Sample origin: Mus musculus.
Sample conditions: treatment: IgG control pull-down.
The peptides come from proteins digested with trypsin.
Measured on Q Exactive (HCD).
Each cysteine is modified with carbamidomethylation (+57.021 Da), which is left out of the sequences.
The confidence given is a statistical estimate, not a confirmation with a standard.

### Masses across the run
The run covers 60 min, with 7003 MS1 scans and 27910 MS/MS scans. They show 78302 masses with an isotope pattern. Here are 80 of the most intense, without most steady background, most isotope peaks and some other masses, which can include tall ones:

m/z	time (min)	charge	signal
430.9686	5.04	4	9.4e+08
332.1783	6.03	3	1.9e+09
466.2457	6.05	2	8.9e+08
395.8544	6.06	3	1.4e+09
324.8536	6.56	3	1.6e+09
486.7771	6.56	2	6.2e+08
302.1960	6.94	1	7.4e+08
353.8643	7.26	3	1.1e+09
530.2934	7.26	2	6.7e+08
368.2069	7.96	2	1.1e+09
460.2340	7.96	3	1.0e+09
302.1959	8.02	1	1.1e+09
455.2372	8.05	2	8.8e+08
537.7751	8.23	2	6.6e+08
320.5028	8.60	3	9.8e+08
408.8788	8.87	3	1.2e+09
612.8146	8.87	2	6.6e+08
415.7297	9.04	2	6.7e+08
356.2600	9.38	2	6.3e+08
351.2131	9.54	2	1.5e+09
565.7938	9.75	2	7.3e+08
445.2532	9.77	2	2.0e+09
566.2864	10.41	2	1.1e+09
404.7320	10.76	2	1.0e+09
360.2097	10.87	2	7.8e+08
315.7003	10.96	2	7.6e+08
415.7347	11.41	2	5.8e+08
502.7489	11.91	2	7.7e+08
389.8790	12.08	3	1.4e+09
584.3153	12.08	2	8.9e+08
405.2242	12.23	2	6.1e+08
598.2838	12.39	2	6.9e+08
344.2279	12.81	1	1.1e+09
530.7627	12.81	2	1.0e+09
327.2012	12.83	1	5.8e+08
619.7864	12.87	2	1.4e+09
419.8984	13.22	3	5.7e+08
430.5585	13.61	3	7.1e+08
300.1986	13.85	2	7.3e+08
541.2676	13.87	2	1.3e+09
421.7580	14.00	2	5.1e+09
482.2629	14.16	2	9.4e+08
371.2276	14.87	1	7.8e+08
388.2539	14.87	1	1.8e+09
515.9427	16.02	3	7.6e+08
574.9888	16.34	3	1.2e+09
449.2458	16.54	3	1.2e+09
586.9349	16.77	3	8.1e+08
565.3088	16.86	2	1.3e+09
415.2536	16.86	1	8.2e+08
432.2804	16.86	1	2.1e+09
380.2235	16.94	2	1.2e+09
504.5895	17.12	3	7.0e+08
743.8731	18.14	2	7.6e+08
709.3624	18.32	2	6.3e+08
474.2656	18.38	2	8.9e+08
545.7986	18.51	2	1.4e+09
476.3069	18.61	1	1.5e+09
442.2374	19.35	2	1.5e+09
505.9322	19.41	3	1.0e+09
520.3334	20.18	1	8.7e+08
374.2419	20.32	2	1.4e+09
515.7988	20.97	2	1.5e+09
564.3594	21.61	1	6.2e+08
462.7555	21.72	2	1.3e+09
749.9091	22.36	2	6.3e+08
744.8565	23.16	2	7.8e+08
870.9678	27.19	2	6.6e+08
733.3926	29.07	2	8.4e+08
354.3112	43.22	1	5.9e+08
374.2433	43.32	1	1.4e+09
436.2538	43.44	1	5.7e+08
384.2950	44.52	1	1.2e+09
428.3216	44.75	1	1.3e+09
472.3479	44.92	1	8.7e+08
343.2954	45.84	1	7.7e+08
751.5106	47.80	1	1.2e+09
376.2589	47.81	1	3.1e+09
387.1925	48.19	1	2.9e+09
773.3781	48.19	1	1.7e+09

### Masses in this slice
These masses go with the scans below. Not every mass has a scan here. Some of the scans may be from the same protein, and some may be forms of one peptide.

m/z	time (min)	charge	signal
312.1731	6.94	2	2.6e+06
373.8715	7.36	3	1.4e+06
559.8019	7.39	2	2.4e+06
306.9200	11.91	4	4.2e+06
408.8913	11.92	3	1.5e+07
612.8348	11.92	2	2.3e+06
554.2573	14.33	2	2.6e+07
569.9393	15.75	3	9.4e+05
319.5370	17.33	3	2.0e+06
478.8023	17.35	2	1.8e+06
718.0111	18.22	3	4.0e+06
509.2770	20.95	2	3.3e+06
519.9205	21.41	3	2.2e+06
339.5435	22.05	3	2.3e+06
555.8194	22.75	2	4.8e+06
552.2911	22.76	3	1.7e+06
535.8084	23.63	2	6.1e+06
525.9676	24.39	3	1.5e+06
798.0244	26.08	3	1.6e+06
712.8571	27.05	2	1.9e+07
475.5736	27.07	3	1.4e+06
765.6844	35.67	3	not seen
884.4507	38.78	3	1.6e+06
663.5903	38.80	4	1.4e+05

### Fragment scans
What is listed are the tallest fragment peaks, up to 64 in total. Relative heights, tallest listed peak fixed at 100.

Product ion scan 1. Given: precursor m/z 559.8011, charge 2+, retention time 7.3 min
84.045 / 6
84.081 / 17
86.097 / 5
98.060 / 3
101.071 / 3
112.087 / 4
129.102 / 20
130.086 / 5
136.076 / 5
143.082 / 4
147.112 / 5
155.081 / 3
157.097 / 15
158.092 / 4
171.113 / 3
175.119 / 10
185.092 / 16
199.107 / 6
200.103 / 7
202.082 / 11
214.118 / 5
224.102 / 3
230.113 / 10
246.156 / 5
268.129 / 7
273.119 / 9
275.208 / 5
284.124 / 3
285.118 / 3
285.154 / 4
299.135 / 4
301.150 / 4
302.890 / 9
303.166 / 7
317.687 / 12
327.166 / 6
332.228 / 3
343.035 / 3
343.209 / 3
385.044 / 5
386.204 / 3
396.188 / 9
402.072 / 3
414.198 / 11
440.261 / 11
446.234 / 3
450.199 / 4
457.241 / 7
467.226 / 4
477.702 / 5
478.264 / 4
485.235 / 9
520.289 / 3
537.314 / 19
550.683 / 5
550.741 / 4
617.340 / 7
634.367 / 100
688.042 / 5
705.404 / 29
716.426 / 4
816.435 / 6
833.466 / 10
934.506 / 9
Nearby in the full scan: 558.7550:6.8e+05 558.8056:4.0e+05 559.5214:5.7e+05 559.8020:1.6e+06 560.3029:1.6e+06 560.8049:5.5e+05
Putative peptide: SPTQAPPPPAR - 99%
Fragment matches: 84.045 (immonium Q-NH3) | 101.071 (immonium Q) | 112.087 (immonium R-NH3) | 157.097 (a2) | 158.092 (y1-NH3) | 171.113 (int PT-CO) | 175.119 (y1) | 185.092 (b2) | 199.107 (int PT) | 200.103 (int QA) | 230.113 (int TQ) | 246.156 (y2) | 268.129 (b3-H2O) | 301.150 (int TQA) | 317.687 (y6++) | 327.166 (int PTQ) | 343.209 (y3) | 386.204 (a4) | 396.188 (b4-H2O) | 414.198 (b4) | 440.261 (y4) | 457.241 (a5) | 467.226 (b5-H2O) | 485.235 (b5) | 520.289 (y5-NH3) | 537.314 (y5) | 617.340 (y6-NH3) | 634.367 (y6) | 705.404 (y7) | 816.435 (y8-NH3) | 833.466 (y8) | 934.506 (y9)

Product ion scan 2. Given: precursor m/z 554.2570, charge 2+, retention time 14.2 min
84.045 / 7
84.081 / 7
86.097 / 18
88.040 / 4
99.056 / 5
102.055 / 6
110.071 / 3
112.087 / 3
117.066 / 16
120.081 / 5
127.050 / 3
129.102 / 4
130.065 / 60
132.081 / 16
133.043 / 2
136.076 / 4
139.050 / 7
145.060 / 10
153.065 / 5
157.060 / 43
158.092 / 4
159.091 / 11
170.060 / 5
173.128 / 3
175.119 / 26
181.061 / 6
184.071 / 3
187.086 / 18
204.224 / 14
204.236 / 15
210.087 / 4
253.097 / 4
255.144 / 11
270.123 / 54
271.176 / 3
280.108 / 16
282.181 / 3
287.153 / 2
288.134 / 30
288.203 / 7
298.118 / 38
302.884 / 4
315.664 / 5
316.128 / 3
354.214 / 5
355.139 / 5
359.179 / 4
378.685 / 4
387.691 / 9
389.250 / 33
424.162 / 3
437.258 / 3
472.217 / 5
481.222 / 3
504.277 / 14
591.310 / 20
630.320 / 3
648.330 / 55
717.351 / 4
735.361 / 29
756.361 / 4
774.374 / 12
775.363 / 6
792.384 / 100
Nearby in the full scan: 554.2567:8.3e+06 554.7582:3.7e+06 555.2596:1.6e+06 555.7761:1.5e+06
Putative peptide: EWGSGSDTLR - 99%
Fragment matches: 84.045 (immonium E-H2O) | 86.097 (immonium L/I) | 88.040 (immonium D) | 102.055 (a1) | 112.087 (immonium R-NH3) | 117.066 (int GS-CO) | 127.050 (int GS-H2O) | 145.060 (int GS) | 158.092 (y1-NH3) | 159.091 (immonium W) | 175.119 (y1) | 271.176 (y2-NH3) | 287.153 (y5-H2O++) | 288.134 (a2) | 288.203 (y2) | 298.118 (b2-H2O) | 315.664 (y6-H2O++) | 316.128 (b2) | 355.139 (b3-H2O) | 359.179 (y7-H2O++) | 387.691 (y8-H2O++) | 389.250 (y3) | 481.222 (y9-NH3++) | 504.277 (y4) | 591.310 (y5) | 630.320 (y6-H2O) | 648.330 (y6) | 717.351 (y7-H2O) | 735.361 (y7) | 774.374 (y8-H2O) | 775.363 (y8-NH3) | 792.384 (y8)

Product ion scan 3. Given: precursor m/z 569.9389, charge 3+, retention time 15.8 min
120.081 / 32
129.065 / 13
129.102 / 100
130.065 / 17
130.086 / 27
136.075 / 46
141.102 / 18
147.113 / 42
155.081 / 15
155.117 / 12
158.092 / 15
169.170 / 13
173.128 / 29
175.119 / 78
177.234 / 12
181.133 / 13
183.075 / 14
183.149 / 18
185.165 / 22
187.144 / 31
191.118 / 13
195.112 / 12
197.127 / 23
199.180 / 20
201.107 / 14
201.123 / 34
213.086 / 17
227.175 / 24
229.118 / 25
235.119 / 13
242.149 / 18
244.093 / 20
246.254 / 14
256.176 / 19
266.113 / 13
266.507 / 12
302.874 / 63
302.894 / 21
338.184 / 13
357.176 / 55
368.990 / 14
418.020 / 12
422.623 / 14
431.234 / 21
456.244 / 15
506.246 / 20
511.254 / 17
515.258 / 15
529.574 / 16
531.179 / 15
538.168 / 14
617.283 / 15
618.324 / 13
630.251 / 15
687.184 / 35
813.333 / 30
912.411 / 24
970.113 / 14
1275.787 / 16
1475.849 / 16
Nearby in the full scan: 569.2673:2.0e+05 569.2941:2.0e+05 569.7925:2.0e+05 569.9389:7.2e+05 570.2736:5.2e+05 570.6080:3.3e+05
Putative peptide: no confident match

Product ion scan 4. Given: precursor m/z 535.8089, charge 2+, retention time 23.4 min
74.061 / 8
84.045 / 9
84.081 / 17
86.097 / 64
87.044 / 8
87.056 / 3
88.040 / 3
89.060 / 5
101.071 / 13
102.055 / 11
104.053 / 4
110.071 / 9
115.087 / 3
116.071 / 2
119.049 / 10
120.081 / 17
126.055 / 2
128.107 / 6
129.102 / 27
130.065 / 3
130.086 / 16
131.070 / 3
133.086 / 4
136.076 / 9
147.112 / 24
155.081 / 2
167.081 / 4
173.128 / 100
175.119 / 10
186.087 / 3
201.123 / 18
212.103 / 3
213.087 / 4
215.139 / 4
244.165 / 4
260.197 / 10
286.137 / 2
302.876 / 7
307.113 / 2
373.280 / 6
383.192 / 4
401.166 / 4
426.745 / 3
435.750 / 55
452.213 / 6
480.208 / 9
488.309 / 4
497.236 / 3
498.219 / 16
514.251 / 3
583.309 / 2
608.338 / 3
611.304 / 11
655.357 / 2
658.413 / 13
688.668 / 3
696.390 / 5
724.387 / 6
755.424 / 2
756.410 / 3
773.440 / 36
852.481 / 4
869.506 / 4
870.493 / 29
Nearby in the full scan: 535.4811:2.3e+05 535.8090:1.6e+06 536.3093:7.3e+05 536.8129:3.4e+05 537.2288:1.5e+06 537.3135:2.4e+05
Putative peptide: TVPN(deam)GLDILK - 99%
Fragment matches: 74.061 (a1) | 84.081 (immonium K-NH3) | 86.097 (immonium L/I) | 88.040 (immonium D) | 129.102 (y1-H2O) | 130.086 (y1-NH3) | 147.112 (y1) | 173.128 (a2) | 201.123 (b2) | 213.087 (int PN(deam)) | 260.197 (y2) | 286.137 (int N(deam)GL) | 373.280 (y3) | 383.192 (int PN(deam)GL) | 401.166 (int N(deam)GLD) | 426.745 (y8-H2O++) | 435.750 (y8++) | 452.213 (b5-H2O) | 488.309 (y4) | 498.219 (int PN(deam)GLD) | 583.309 (b6) | 611.304 (int PN(deam)GLDI) | 658.413 (y6) | 755.424 (y7-H2O) | 756.410 (y7-NH3) | 773.440 (y7) | 852.481 (y8-H2O) | 870.493 (y8)

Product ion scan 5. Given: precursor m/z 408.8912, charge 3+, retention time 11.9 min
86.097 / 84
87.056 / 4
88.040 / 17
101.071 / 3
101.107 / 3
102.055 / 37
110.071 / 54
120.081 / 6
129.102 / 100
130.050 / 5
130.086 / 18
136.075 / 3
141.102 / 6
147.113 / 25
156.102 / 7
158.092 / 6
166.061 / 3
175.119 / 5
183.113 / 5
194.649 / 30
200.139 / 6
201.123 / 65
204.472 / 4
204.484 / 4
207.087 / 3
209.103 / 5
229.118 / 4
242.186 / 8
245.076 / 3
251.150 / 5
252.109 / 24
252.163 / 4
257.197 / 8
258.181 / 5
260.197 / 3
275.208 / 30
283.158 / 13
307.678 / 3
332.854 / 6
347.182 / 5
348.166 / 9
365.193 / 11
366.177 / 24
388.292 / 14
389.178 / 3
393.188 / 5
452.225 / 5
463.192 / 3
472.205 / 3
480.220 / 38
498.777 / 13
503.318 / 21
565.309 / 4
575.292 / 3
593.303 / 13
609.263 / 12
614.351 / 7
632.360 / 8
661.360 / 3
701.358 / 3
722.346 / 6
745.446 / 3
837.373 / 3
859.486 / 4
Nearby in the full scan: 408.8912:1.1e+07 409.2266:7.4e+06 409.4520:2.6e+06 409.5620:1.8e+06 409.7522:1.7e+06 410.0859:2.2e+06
Putative peptide: DIHNLEDIKK - 99%
Fragment matches: 86.097 (immonium L/I) | 87.056 (immonium N) | 88.040 (a1) | 101.107 (immonium K) | 102.055 (immonium E) | 110.071 (immonium H) | 129.102 (y1-H2O) | 130.086 (y1-NH3) | 147.113 (y1) | 194.649 (y3++) | 201.123 (a2) | 229.118 (b2) | 242.186 (int IK) | 245.076 (int ED) | 251.150 (int IH) | 252.109 (int HN) | 252.163 (y4++) | 257.197 (y2-H2O) | 258.181 (y2-NH3) | 275.208 (y2) | 307.678 (y5-H2O++) | 332.854 (y8+++) | 348.166 (b3-H2O) | 365.193 (int IHN) | 366.177 (b3) | 388.292 (y3) | 452.225 (a4) | 463.192 (b4-NH3) | 472.205 (int NLED) | 480.220 (b4) | 498.777 (y8++) | 503.318 (y4) | 565.309 (a5) | 575.292 (b5-H2O) | 593.303 (b5) | 614.351 (y5-H2O) | 632.360 (y5) | 722.346 (b6) | 745.446 (y6) | 837.373 (b7) | 859.486 (y7)

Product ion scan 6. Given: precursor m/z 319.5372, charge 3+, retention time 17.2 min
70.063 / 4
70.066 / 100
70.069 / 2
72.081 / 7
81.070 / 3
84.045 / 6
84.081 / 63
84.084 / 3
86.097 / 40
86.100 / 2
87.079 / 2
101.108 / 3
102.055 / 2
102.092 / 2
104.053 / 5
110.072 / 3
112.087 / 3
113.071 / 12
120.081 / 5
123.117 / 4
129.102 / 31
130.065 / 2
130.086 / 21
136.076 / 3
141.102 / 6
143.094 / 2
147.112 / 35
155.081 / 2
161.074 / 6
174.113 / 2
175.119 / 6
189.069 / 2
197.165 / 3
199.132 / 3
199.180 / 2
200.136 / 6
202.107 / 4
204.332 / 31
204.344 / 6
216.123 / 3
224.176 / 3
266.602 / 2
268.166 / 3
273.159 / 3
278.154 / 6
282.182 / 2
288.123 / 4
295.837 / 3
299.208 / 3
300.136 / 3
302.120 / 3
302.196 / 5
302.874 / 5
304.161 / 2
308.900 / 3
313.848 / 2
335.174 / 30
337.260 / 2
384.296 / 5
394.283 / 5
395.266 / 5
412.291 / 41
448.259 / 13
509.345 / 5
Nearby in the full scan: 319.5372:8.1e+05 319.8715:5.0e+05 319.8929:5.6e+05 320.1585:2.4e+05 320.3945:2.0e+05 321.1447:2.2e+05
Putative peptide: KLLGPLGMK - 98%
Fragment matches: 70.066 (immonium P) | 84.081 (immonium K-NH3) | 86.097 (immonium L/I) | 101.108 (a1) | 104.053 (immonium M) | 129.102 (y1-H2O) | 130.086 (y1-NH3) | 147.112 (y1) | 155.081 (int GP) | 161.074 (int GM-CO) | 189.069 (int GM) | 216.123 (y4-NH3++) | 224.176 (b2-H2O) | 268.166 (int LGP) | 273.159 (y5++) | 278.154 (y2) | 335.174 (y3) | 337.260 (b3-H2O) | 384.296 (a4) | 394.283 (b4-H2O) | 395.266 (b4-NH3) | 412.291 (b4) | 448.259 (y4) | 509.345 (b5)

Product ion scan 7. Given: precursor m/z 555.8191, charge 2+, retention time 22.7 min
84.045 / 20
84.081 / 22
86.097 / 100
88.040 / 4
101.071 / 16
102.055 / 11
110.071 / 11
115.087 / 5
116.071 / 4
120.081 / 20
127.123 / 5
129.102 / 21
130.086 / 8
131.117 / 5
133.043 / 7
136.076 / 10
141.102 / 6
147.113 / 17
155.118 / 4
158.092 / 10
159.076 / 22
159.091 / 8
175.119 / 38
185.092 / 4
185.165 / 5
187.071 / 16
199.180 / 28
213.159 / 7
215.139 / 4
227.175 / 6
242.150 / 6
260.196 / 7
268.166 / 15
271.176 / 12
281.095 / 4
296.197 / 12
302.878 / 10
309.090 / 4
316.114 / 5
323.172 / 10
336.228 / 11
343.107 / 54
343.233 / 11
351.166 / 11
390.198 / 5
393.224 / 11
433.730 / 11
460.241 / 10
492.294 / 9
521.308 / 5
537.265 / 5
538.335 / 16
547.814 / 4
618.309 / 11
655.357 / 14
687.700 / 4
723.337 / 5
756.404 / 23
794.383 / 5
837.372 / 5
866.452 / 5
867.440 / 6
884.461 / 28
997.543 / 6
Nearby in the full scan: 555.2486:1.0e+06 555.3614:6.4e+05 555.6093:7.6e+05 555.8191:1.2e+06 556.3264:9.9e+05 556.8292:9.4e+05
Putative peptide: ILQTYVAFR - 99%
Fragment matches: 84.045 (immonium Q-NH3) | 86.097 (immonium L/I) | 101.071 (immonium Q) | 120.081 (immonium F) | 136.076 (immonium Y) | 158.092 (y1-NH3) | 175.119 (y1) | 199.180 (a2) | 227.175 (b2) | 242.150 (int LQ) | 393.224 (y3) | 433.730 (y7-H2O++) | 492.294 (y4) | 655.357 (y5) | 756.404 (y6) | 866.452 (y7-H2O) | 867.440 (y7-NH3) | 884.461 (y7) | 997.543 (y8)

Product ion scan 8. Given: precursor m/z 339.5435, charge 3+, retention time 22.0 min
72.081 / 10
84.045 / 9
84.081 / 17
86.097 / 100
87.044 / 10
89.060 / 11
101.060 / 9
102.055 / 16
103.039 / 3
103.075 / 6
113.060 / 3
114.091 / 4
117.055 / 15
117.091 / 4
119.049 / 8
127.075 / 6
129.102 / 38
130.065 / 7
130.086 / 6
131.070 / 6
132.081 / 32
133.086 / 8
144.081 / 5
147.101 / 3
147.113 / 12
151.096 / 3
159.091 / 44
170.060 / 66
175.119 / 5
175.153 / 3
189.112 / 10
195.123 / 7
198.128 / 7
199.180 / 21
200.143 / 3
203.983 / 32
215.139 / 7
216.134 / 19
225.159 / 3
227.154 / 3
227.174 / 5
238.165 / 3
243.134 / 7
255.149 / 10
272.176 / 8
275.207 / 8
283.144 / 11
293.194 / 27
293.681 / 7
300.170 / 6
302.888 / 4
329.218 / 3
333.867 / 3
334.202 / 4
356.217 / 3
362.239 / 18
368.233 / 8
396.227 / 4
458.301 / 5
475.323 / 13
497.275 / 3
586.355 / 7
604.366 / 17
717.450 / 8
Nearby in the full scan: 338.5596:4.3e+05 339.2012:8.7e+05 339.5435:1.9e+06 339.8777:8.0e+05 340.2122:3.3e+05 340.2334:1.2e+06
Putative peptide: WLLELSKK - 99%
Fragment matches: 84.045 (immonium E-H2O) | 84.081 (immonium K-NH3) | 86.097 (immonium L/I) | 102.055 (immonium E) | 129.102 (y1-H2O) | 130.086 (y1-NH3) | 147.113 (y1) | 159.091 (immonium W) | 238.165 (y4++) | 272.176 (a2) | 275.207 (y2) | 293.681 (y5-H2O++) | 300.170 (b2) | 329.218 (int LSK) | 333.867 (parent-NH3+++) | 334.202 (parent-NH3+++ M+1) | 356.217 (int LLE) | 362.239 (y3) | 458.301 (y4-NH3) | 475.323 (y4) | 586.355 (y5-H2O) | 604.366 (y5) | 717.450 (y6)

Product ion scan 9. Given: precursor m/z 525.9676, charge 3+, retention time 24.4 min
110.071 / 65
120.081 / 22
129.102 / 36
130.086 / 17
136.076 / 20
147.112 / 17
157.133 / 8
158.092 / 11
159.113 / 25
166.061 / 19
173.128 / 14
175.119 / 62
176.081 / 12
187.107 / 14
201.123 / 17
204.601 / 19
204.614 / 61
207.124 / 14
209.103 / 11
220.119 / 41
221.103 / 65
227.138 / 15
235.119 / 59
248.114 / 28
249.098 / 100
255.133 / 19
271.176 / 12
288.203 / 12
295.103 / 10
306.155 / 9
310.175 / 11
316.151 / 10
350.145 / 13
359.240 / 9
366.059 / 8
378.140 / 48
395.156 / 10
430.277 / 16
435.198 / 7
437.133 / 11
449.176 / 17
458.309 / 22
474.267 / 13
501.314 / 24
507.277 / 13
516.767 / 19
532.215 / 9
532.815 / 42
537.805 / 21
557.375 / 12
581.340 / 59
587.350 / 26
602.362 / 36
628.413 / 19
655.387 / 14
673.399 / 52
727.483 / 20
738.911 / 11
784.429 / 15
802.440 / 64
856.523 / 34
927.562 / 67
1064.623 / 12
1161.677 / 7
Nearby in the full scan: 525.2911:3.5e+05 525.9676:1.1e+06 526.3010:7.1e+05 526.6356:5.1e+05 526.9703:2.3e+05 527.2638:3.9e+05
Putative peptide: VSLDPHAQ(deam)VAVGILR - 99%
Fragment matches: 110.071 (immonium H) | 158.092 (y1-NH3) | 159.113 (a2) | 175.119 (y1) | 187.107 (b2) | 271.176 (y2-NH3) | 288.203 (y2) | 306.155 (int PHA) | 316.151 (int SLD) | 350.145 (int DPH) | 435.198 (int PHAQ(deam)) | 458.309 (y4) | 532.815 (y10++) | 557.375 (y5) | 581.340 (y11++) | 628.413 (y6) | 727.483 (y7) | 738.911 (y14++) | 856.523 (y8) | 927.562 (y9) | 1064.623 (y10) | 1161.677 (y11)

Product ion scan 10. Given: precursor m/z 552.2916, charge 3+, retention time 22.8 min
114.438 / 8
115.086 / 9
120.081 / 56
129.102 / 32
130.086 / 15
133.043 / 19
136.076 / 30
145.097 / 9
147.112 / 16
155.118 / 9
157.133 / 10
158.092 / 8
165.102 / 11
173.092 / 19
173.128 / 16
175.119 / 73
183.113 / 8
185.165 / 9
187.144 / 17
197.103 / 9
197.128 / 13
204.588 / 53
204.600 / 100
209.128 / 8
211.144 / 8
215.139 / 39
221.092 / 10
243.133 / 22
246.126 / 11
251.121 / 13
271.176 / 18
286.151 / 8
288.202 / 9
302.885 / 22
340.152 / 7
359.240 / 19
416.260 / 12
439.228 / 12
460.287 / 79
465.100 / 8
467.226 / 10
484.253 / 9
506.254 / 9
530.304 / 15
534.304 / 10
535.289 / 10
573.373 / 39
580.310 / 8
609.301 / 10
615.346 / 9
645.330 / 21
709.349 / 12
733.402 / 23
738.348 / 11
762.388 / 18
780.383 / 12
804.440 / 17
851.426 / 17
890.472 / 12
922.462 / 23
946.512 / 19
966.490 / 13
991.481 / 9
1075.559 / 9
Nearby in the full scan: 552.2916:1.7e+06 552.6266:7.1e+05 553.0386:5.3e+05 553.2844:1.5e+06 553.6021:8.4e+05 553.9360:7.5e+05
Putative peptide: LQ(deam)ISHEAAACITALR - 98%
Fragment matches: 133.043 (immonium C(cam)) | 158.092 (y1-NH3) | 175.119 (y1) | 215.139 (a2) | 243.133 (b2) | 271.176 (y2-NH3) | 288.202 (y2) | 359.240 (y3) | 460.287 (y4) | 467.226 (int Q(deam)ISH) | 573.373 (y5) | 580.310 (b5) | 709.349 (b6) | 733.402 (y6) | 780.383 (b7) | 804.440 (y7) | 851.426 (b8) | 922.462 (b9) | 946.512 (y9) | 1075.559 (y10)

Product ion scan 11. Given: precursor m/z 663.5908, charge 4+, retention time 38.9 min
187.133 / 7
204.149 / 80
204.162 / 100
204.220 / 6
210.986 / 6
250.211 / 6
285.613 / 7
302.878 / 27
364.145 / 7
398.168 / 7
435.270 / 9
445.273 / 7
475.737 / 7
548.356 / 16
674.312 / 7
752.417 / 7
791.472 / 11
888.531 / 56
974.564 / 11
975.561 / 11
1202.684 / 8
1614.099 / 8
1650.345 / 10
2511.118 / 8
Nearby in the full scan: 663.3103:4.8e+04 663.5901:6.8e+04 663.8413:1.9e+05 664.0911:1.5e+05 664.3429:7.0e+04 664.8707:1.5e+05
Putative peptide: GPNEYIQEIEFENLSPGSVIIFR - 90%
Fragment matches: 398.168 (b4) | 435.270 (y3) | 548.356 (y4) | 674.312 (b6) | 791.472 (y7) | 888.531 (y8) | 975.561 (y9) | 1202.684 (y11)

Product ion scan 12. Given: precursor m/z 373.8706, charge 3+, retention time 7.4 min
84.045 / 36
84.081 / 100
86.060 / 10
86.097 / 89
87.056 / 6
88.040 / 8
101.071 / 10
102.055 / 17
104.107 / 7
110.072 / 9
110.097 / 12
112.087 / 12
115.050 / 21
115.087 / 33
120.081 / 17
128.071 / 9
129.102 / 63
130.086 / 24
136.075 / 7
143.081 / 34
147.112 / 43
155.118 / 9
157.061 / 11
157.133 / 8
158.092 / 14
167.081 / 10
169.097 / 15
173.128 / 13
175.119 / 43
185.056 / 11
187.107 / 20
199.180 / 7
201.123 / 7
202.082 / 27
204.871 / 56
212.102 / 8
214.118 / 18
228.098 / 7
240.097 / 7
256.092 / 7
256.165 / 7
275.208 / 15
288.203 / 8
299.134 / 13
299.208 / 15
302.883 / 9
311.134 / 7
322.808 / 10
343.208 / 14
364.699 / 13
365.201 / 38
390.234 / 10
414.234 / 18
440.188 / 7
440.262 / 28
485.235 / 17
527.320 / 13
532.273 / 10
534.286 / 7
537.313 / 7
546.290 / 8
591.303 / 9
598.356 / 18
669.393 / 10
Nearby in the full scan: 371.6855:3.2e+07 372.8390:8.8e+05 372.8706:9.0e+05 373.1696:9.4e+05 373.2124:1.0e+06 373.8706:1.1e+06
Putative peptide: SPTQAPPPPAR isolated at M+1 - 85%
Fragment matches: 84.045 (immonium Q-NH3) | 101.071 (immonium Q) | 112.087 (immonium R-NH3) | 158.092 (y1-NH3) | 167.081 (b2-H2O) | 175.119 (y1) | 343.208 (y3) | 440.262 (y4) | 485.235 (b5) | 537.313 (y5)

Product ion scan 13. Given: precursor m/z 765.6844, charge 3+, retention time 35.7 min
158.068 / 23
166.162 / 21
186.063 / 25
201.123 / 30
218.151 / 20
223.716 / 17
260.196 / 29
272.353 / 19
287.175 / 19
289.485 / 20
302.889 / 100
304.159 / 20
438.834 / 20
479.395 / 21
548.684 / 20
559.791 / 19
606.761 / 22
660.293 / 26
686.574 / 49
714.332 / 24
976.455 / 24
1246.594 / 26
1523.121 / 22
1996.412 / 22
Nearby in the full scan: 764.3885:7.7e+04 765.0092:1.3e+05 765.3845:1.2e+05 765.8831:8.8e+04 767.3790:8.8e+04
Putative peptide: no confident match

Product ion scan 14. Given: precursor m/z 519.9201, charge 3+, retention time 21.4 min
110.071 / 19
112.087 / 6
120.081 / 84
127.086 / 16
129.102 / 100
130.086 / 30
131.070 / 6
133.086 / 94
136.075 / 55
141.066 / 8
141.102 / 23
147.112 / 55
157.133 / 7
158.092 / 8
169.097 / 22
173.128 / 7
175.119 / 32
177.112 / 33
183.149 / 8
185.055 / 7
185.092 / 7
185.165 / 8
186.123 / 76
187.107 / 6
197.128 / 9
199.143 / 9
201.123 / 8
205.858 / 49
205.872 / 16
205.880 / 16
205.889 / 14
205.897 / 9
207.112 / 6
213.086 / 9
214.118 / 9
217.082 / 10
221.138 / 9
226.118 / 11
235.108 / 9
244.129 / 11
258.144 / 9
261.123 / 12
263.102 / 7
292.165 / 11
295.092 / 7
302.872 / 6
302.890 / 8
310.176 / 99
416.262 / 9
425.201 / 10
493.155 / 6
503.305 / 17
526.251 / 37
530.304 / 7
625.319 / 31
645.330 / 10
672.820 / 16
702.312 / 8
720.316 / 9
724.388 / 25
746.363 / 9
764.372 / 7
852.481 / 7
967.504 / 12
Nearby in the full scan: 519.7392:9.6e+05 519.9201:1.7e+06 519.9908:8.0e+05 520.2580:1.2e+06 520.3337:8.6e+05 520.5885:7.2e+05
Putative peptide: NVDDFDKVVTDYK - 99%
Fragment matches: 120.081 (immonium F) | 129.102 (y1-H2O) | 130.086 (y1-NH3) | 136.075 (immonium Y) | 147.112 (y1) | 173.128 (int VT-CO) | 186.123 (a2) | 199.143 (int VV) | 201.123 (int VT) | 214.118 (b2) | 217.082 (int TD) | 235.108 (int DF-CO) | 244.129 (int DK) | 263.102 (int DF) | 292.165 (y2-H2O) | 310.176 (y2) | 425.201 (y3) | 493.155 (int DDFD) | 526.251 (y4) | 625.319 (y5) | 672.820 (y11++) | 724.388 (y6) | 852.481 (y7) | 967.504 (y8)

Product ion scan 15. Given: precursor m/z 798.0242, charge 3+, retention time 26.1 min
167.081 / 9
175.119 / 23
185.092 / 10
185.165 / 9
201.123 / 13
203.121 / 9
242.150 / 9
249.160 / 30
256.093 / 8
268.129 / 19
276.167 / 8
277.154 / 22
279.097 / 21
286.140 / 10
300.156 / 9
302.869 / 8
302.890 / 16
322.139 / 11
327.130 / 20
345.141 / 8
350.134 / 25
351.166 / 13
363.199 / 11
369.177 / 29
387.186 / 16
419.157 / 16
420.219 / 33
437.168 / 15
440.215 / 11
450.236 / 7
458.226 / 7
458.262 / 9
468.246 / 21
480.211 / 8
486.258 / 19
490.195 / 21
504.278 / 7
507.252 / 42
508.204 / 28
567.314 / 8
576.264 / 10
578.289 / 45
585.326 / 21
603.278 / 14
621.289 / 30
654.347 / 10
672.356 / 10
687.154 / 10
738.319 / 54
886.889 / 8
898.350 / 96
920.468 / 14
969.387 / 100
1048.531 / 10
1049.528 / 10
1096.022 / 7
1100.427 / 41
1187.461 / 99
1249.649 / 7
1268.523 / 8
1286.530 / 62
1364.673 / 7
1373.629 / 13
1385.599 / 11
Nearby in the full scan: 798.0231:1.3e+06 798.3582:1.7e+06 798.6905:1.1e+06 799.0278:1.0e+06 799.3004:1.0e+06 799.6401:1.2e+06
Putative peptide: SAYDALPSTTVVSMACCASGSTR - 99%
Fragment matches: 167.081 (int PS-H2O) | 175.119 (y1) | 185.092 (int PS) | 201.123 (int TV) | 268.129 (int PST-H2O) | 276.167 (y2) | 279.097 (int YD) | 286.140 (int PST) | 300.156 (int DAL) | 322.139 (b3) | 350.134 (int AYD) | 363.199 (y3) | 387.186 (int PSTT) | 419.157 (b4-H2O) | 420.219 (y4) | 437.168 (b4) | 480.211 (a5) | 486.258 (int PSTTV) | 490.195 (b5-H2O) | 507.252 (y5) | 508.204 (b5) | 578.289 (y6) | 585.326 (int PSTTVV) | 603.278 (b6-H2O) | 621.289 (b6) | 738.319 (y7) | 898.350 (y8) | 969.387 (y9) | 1100.427 (y10) | 1187.461 (y11) | 1268.523 (y12-H2O) | 1286.530 (y12) | 1385.599 (y13)

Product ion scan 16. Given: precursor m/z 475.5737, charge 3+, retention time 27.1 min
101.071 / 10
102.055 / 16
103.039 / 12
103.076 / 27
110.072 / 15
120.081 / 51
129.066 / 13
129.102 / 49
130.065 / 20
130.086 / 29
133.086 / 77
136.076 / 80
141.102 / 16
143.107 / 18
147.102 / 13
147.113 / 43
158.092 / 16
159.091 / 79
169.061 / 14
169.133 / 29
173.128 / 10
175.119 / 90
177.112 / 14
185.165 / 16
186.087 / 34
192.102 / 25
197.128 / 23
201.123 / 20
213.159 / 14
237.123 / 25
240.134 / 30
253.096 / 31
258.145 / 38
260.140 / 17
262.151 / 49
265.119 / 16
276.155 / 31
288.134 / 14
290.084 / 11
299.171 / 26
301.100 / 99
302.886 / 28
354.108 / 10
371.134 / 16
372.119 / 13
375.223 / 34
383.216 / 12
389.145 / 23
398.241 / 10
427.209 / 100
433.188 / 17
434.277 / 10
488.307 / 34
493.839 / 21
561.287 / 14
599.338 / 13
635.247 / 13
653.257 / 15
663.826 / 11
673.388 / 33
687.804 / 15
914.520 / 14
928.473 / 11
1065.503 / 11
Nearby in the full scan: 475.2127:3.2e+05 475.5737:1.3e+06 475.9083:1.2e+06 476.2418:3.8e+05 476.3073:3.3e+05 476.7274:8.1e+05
Putative peptide: YTWSDVGQLVEK - 99%
Fragment matches: 101.071 (immonium Q) | 102.055 (immonium E) | 129.102 (y1-H2O) | 130.086 (y1-NH3) | 136.076 (immonium Y) | 147.113 (y1) | 159.091 (immonium W) | 237.123 (a2) | 258.145 (y2-H2O) | 265.119 (b2) | 276.155 (y2) | 299.171 (int GQL) | 371.134 (int WSD-H2O) | 375.223 (y3) | 389.145 (int WSD) | 398.241 (int VGQL) | 433.188 (b3-H2O) | 488.307 (y4) | 599.338 (y5-NH3) | 635.247 (b5-H2O) | 653.257 (b5) | 673.388 (y6)

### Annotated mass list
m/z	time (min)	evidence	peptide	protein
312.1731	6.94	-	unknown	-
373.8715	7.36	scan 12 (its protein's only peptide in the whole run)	SPTQAPPPPAR isolated at M+1	Sorbs2 (rests on one peptide)
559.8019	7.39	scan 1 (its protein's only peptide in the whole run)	SPTQAPPPPAR	Sorbs2 (rests on one peptide)
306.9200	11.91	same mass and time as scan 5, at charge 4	DIHNLEDIKK	Lamc1
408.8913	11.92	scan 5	DIHNLEDIKK	Lamc1
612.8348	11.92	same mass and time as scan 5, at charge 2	DIHNLEDIKK	Lamc1
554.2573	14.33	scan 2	EWGSGSDTLR	Atp2a2
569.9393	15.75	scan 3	unknown	-
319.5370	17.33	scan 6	KLLGPLGMK	Agl
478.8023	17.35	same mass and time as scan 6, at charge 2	KLLGPLGMK	Agl
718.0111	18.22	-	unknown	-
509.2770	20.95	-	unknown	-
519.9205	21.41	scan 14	NVDDFDKVVTDYK	Ccdc141
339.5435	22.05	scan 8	WLLELSKK	Agl
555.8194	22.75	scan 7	ILQTYVAFR	Ccdc141
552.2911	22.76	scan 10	LQ(deam)ISHEAAACITALR	a variant or close relative of Dhx9
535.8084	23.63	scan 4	TVPN(deam)GLDILK	Agl
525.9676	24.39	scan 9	VSLDPHAQ(deam)VAVGILR	Agl
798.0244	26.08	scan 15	SAYDALPSTTVVSMACCASGSTR	Agl
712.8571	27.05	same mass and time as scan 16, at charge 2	YTWSDVGQLVEK	Agl
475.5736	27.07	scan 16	YTWSDVGQLVEK	Agl
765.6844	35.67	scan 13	unknown	-
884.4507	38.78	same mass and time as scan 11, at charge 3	GPNEYIQEIEFENLSPGSVIIFR	Agl
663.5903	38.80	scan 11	GPNEYIQEIEFENLSPGSVIIFR	Agl

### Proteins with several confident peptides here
- Scans 4, 6, 8, 9, 11, 15 and 16: 7 peptides of Glycogen debranching enzyme (Agl, F8VPN4). These scans cover residues 192-203, 636-658, 827-864, 1167-1176, 1296-1303 and 1407-1415 of its 1532 residues.
- Scans 7 and 14: 2 peptides of Coiled-coil domain-containing protein 141 (Ccdc141, E9Q8Q6). These scans cover residues 560-568 and 993-1005 of its 1531 residues.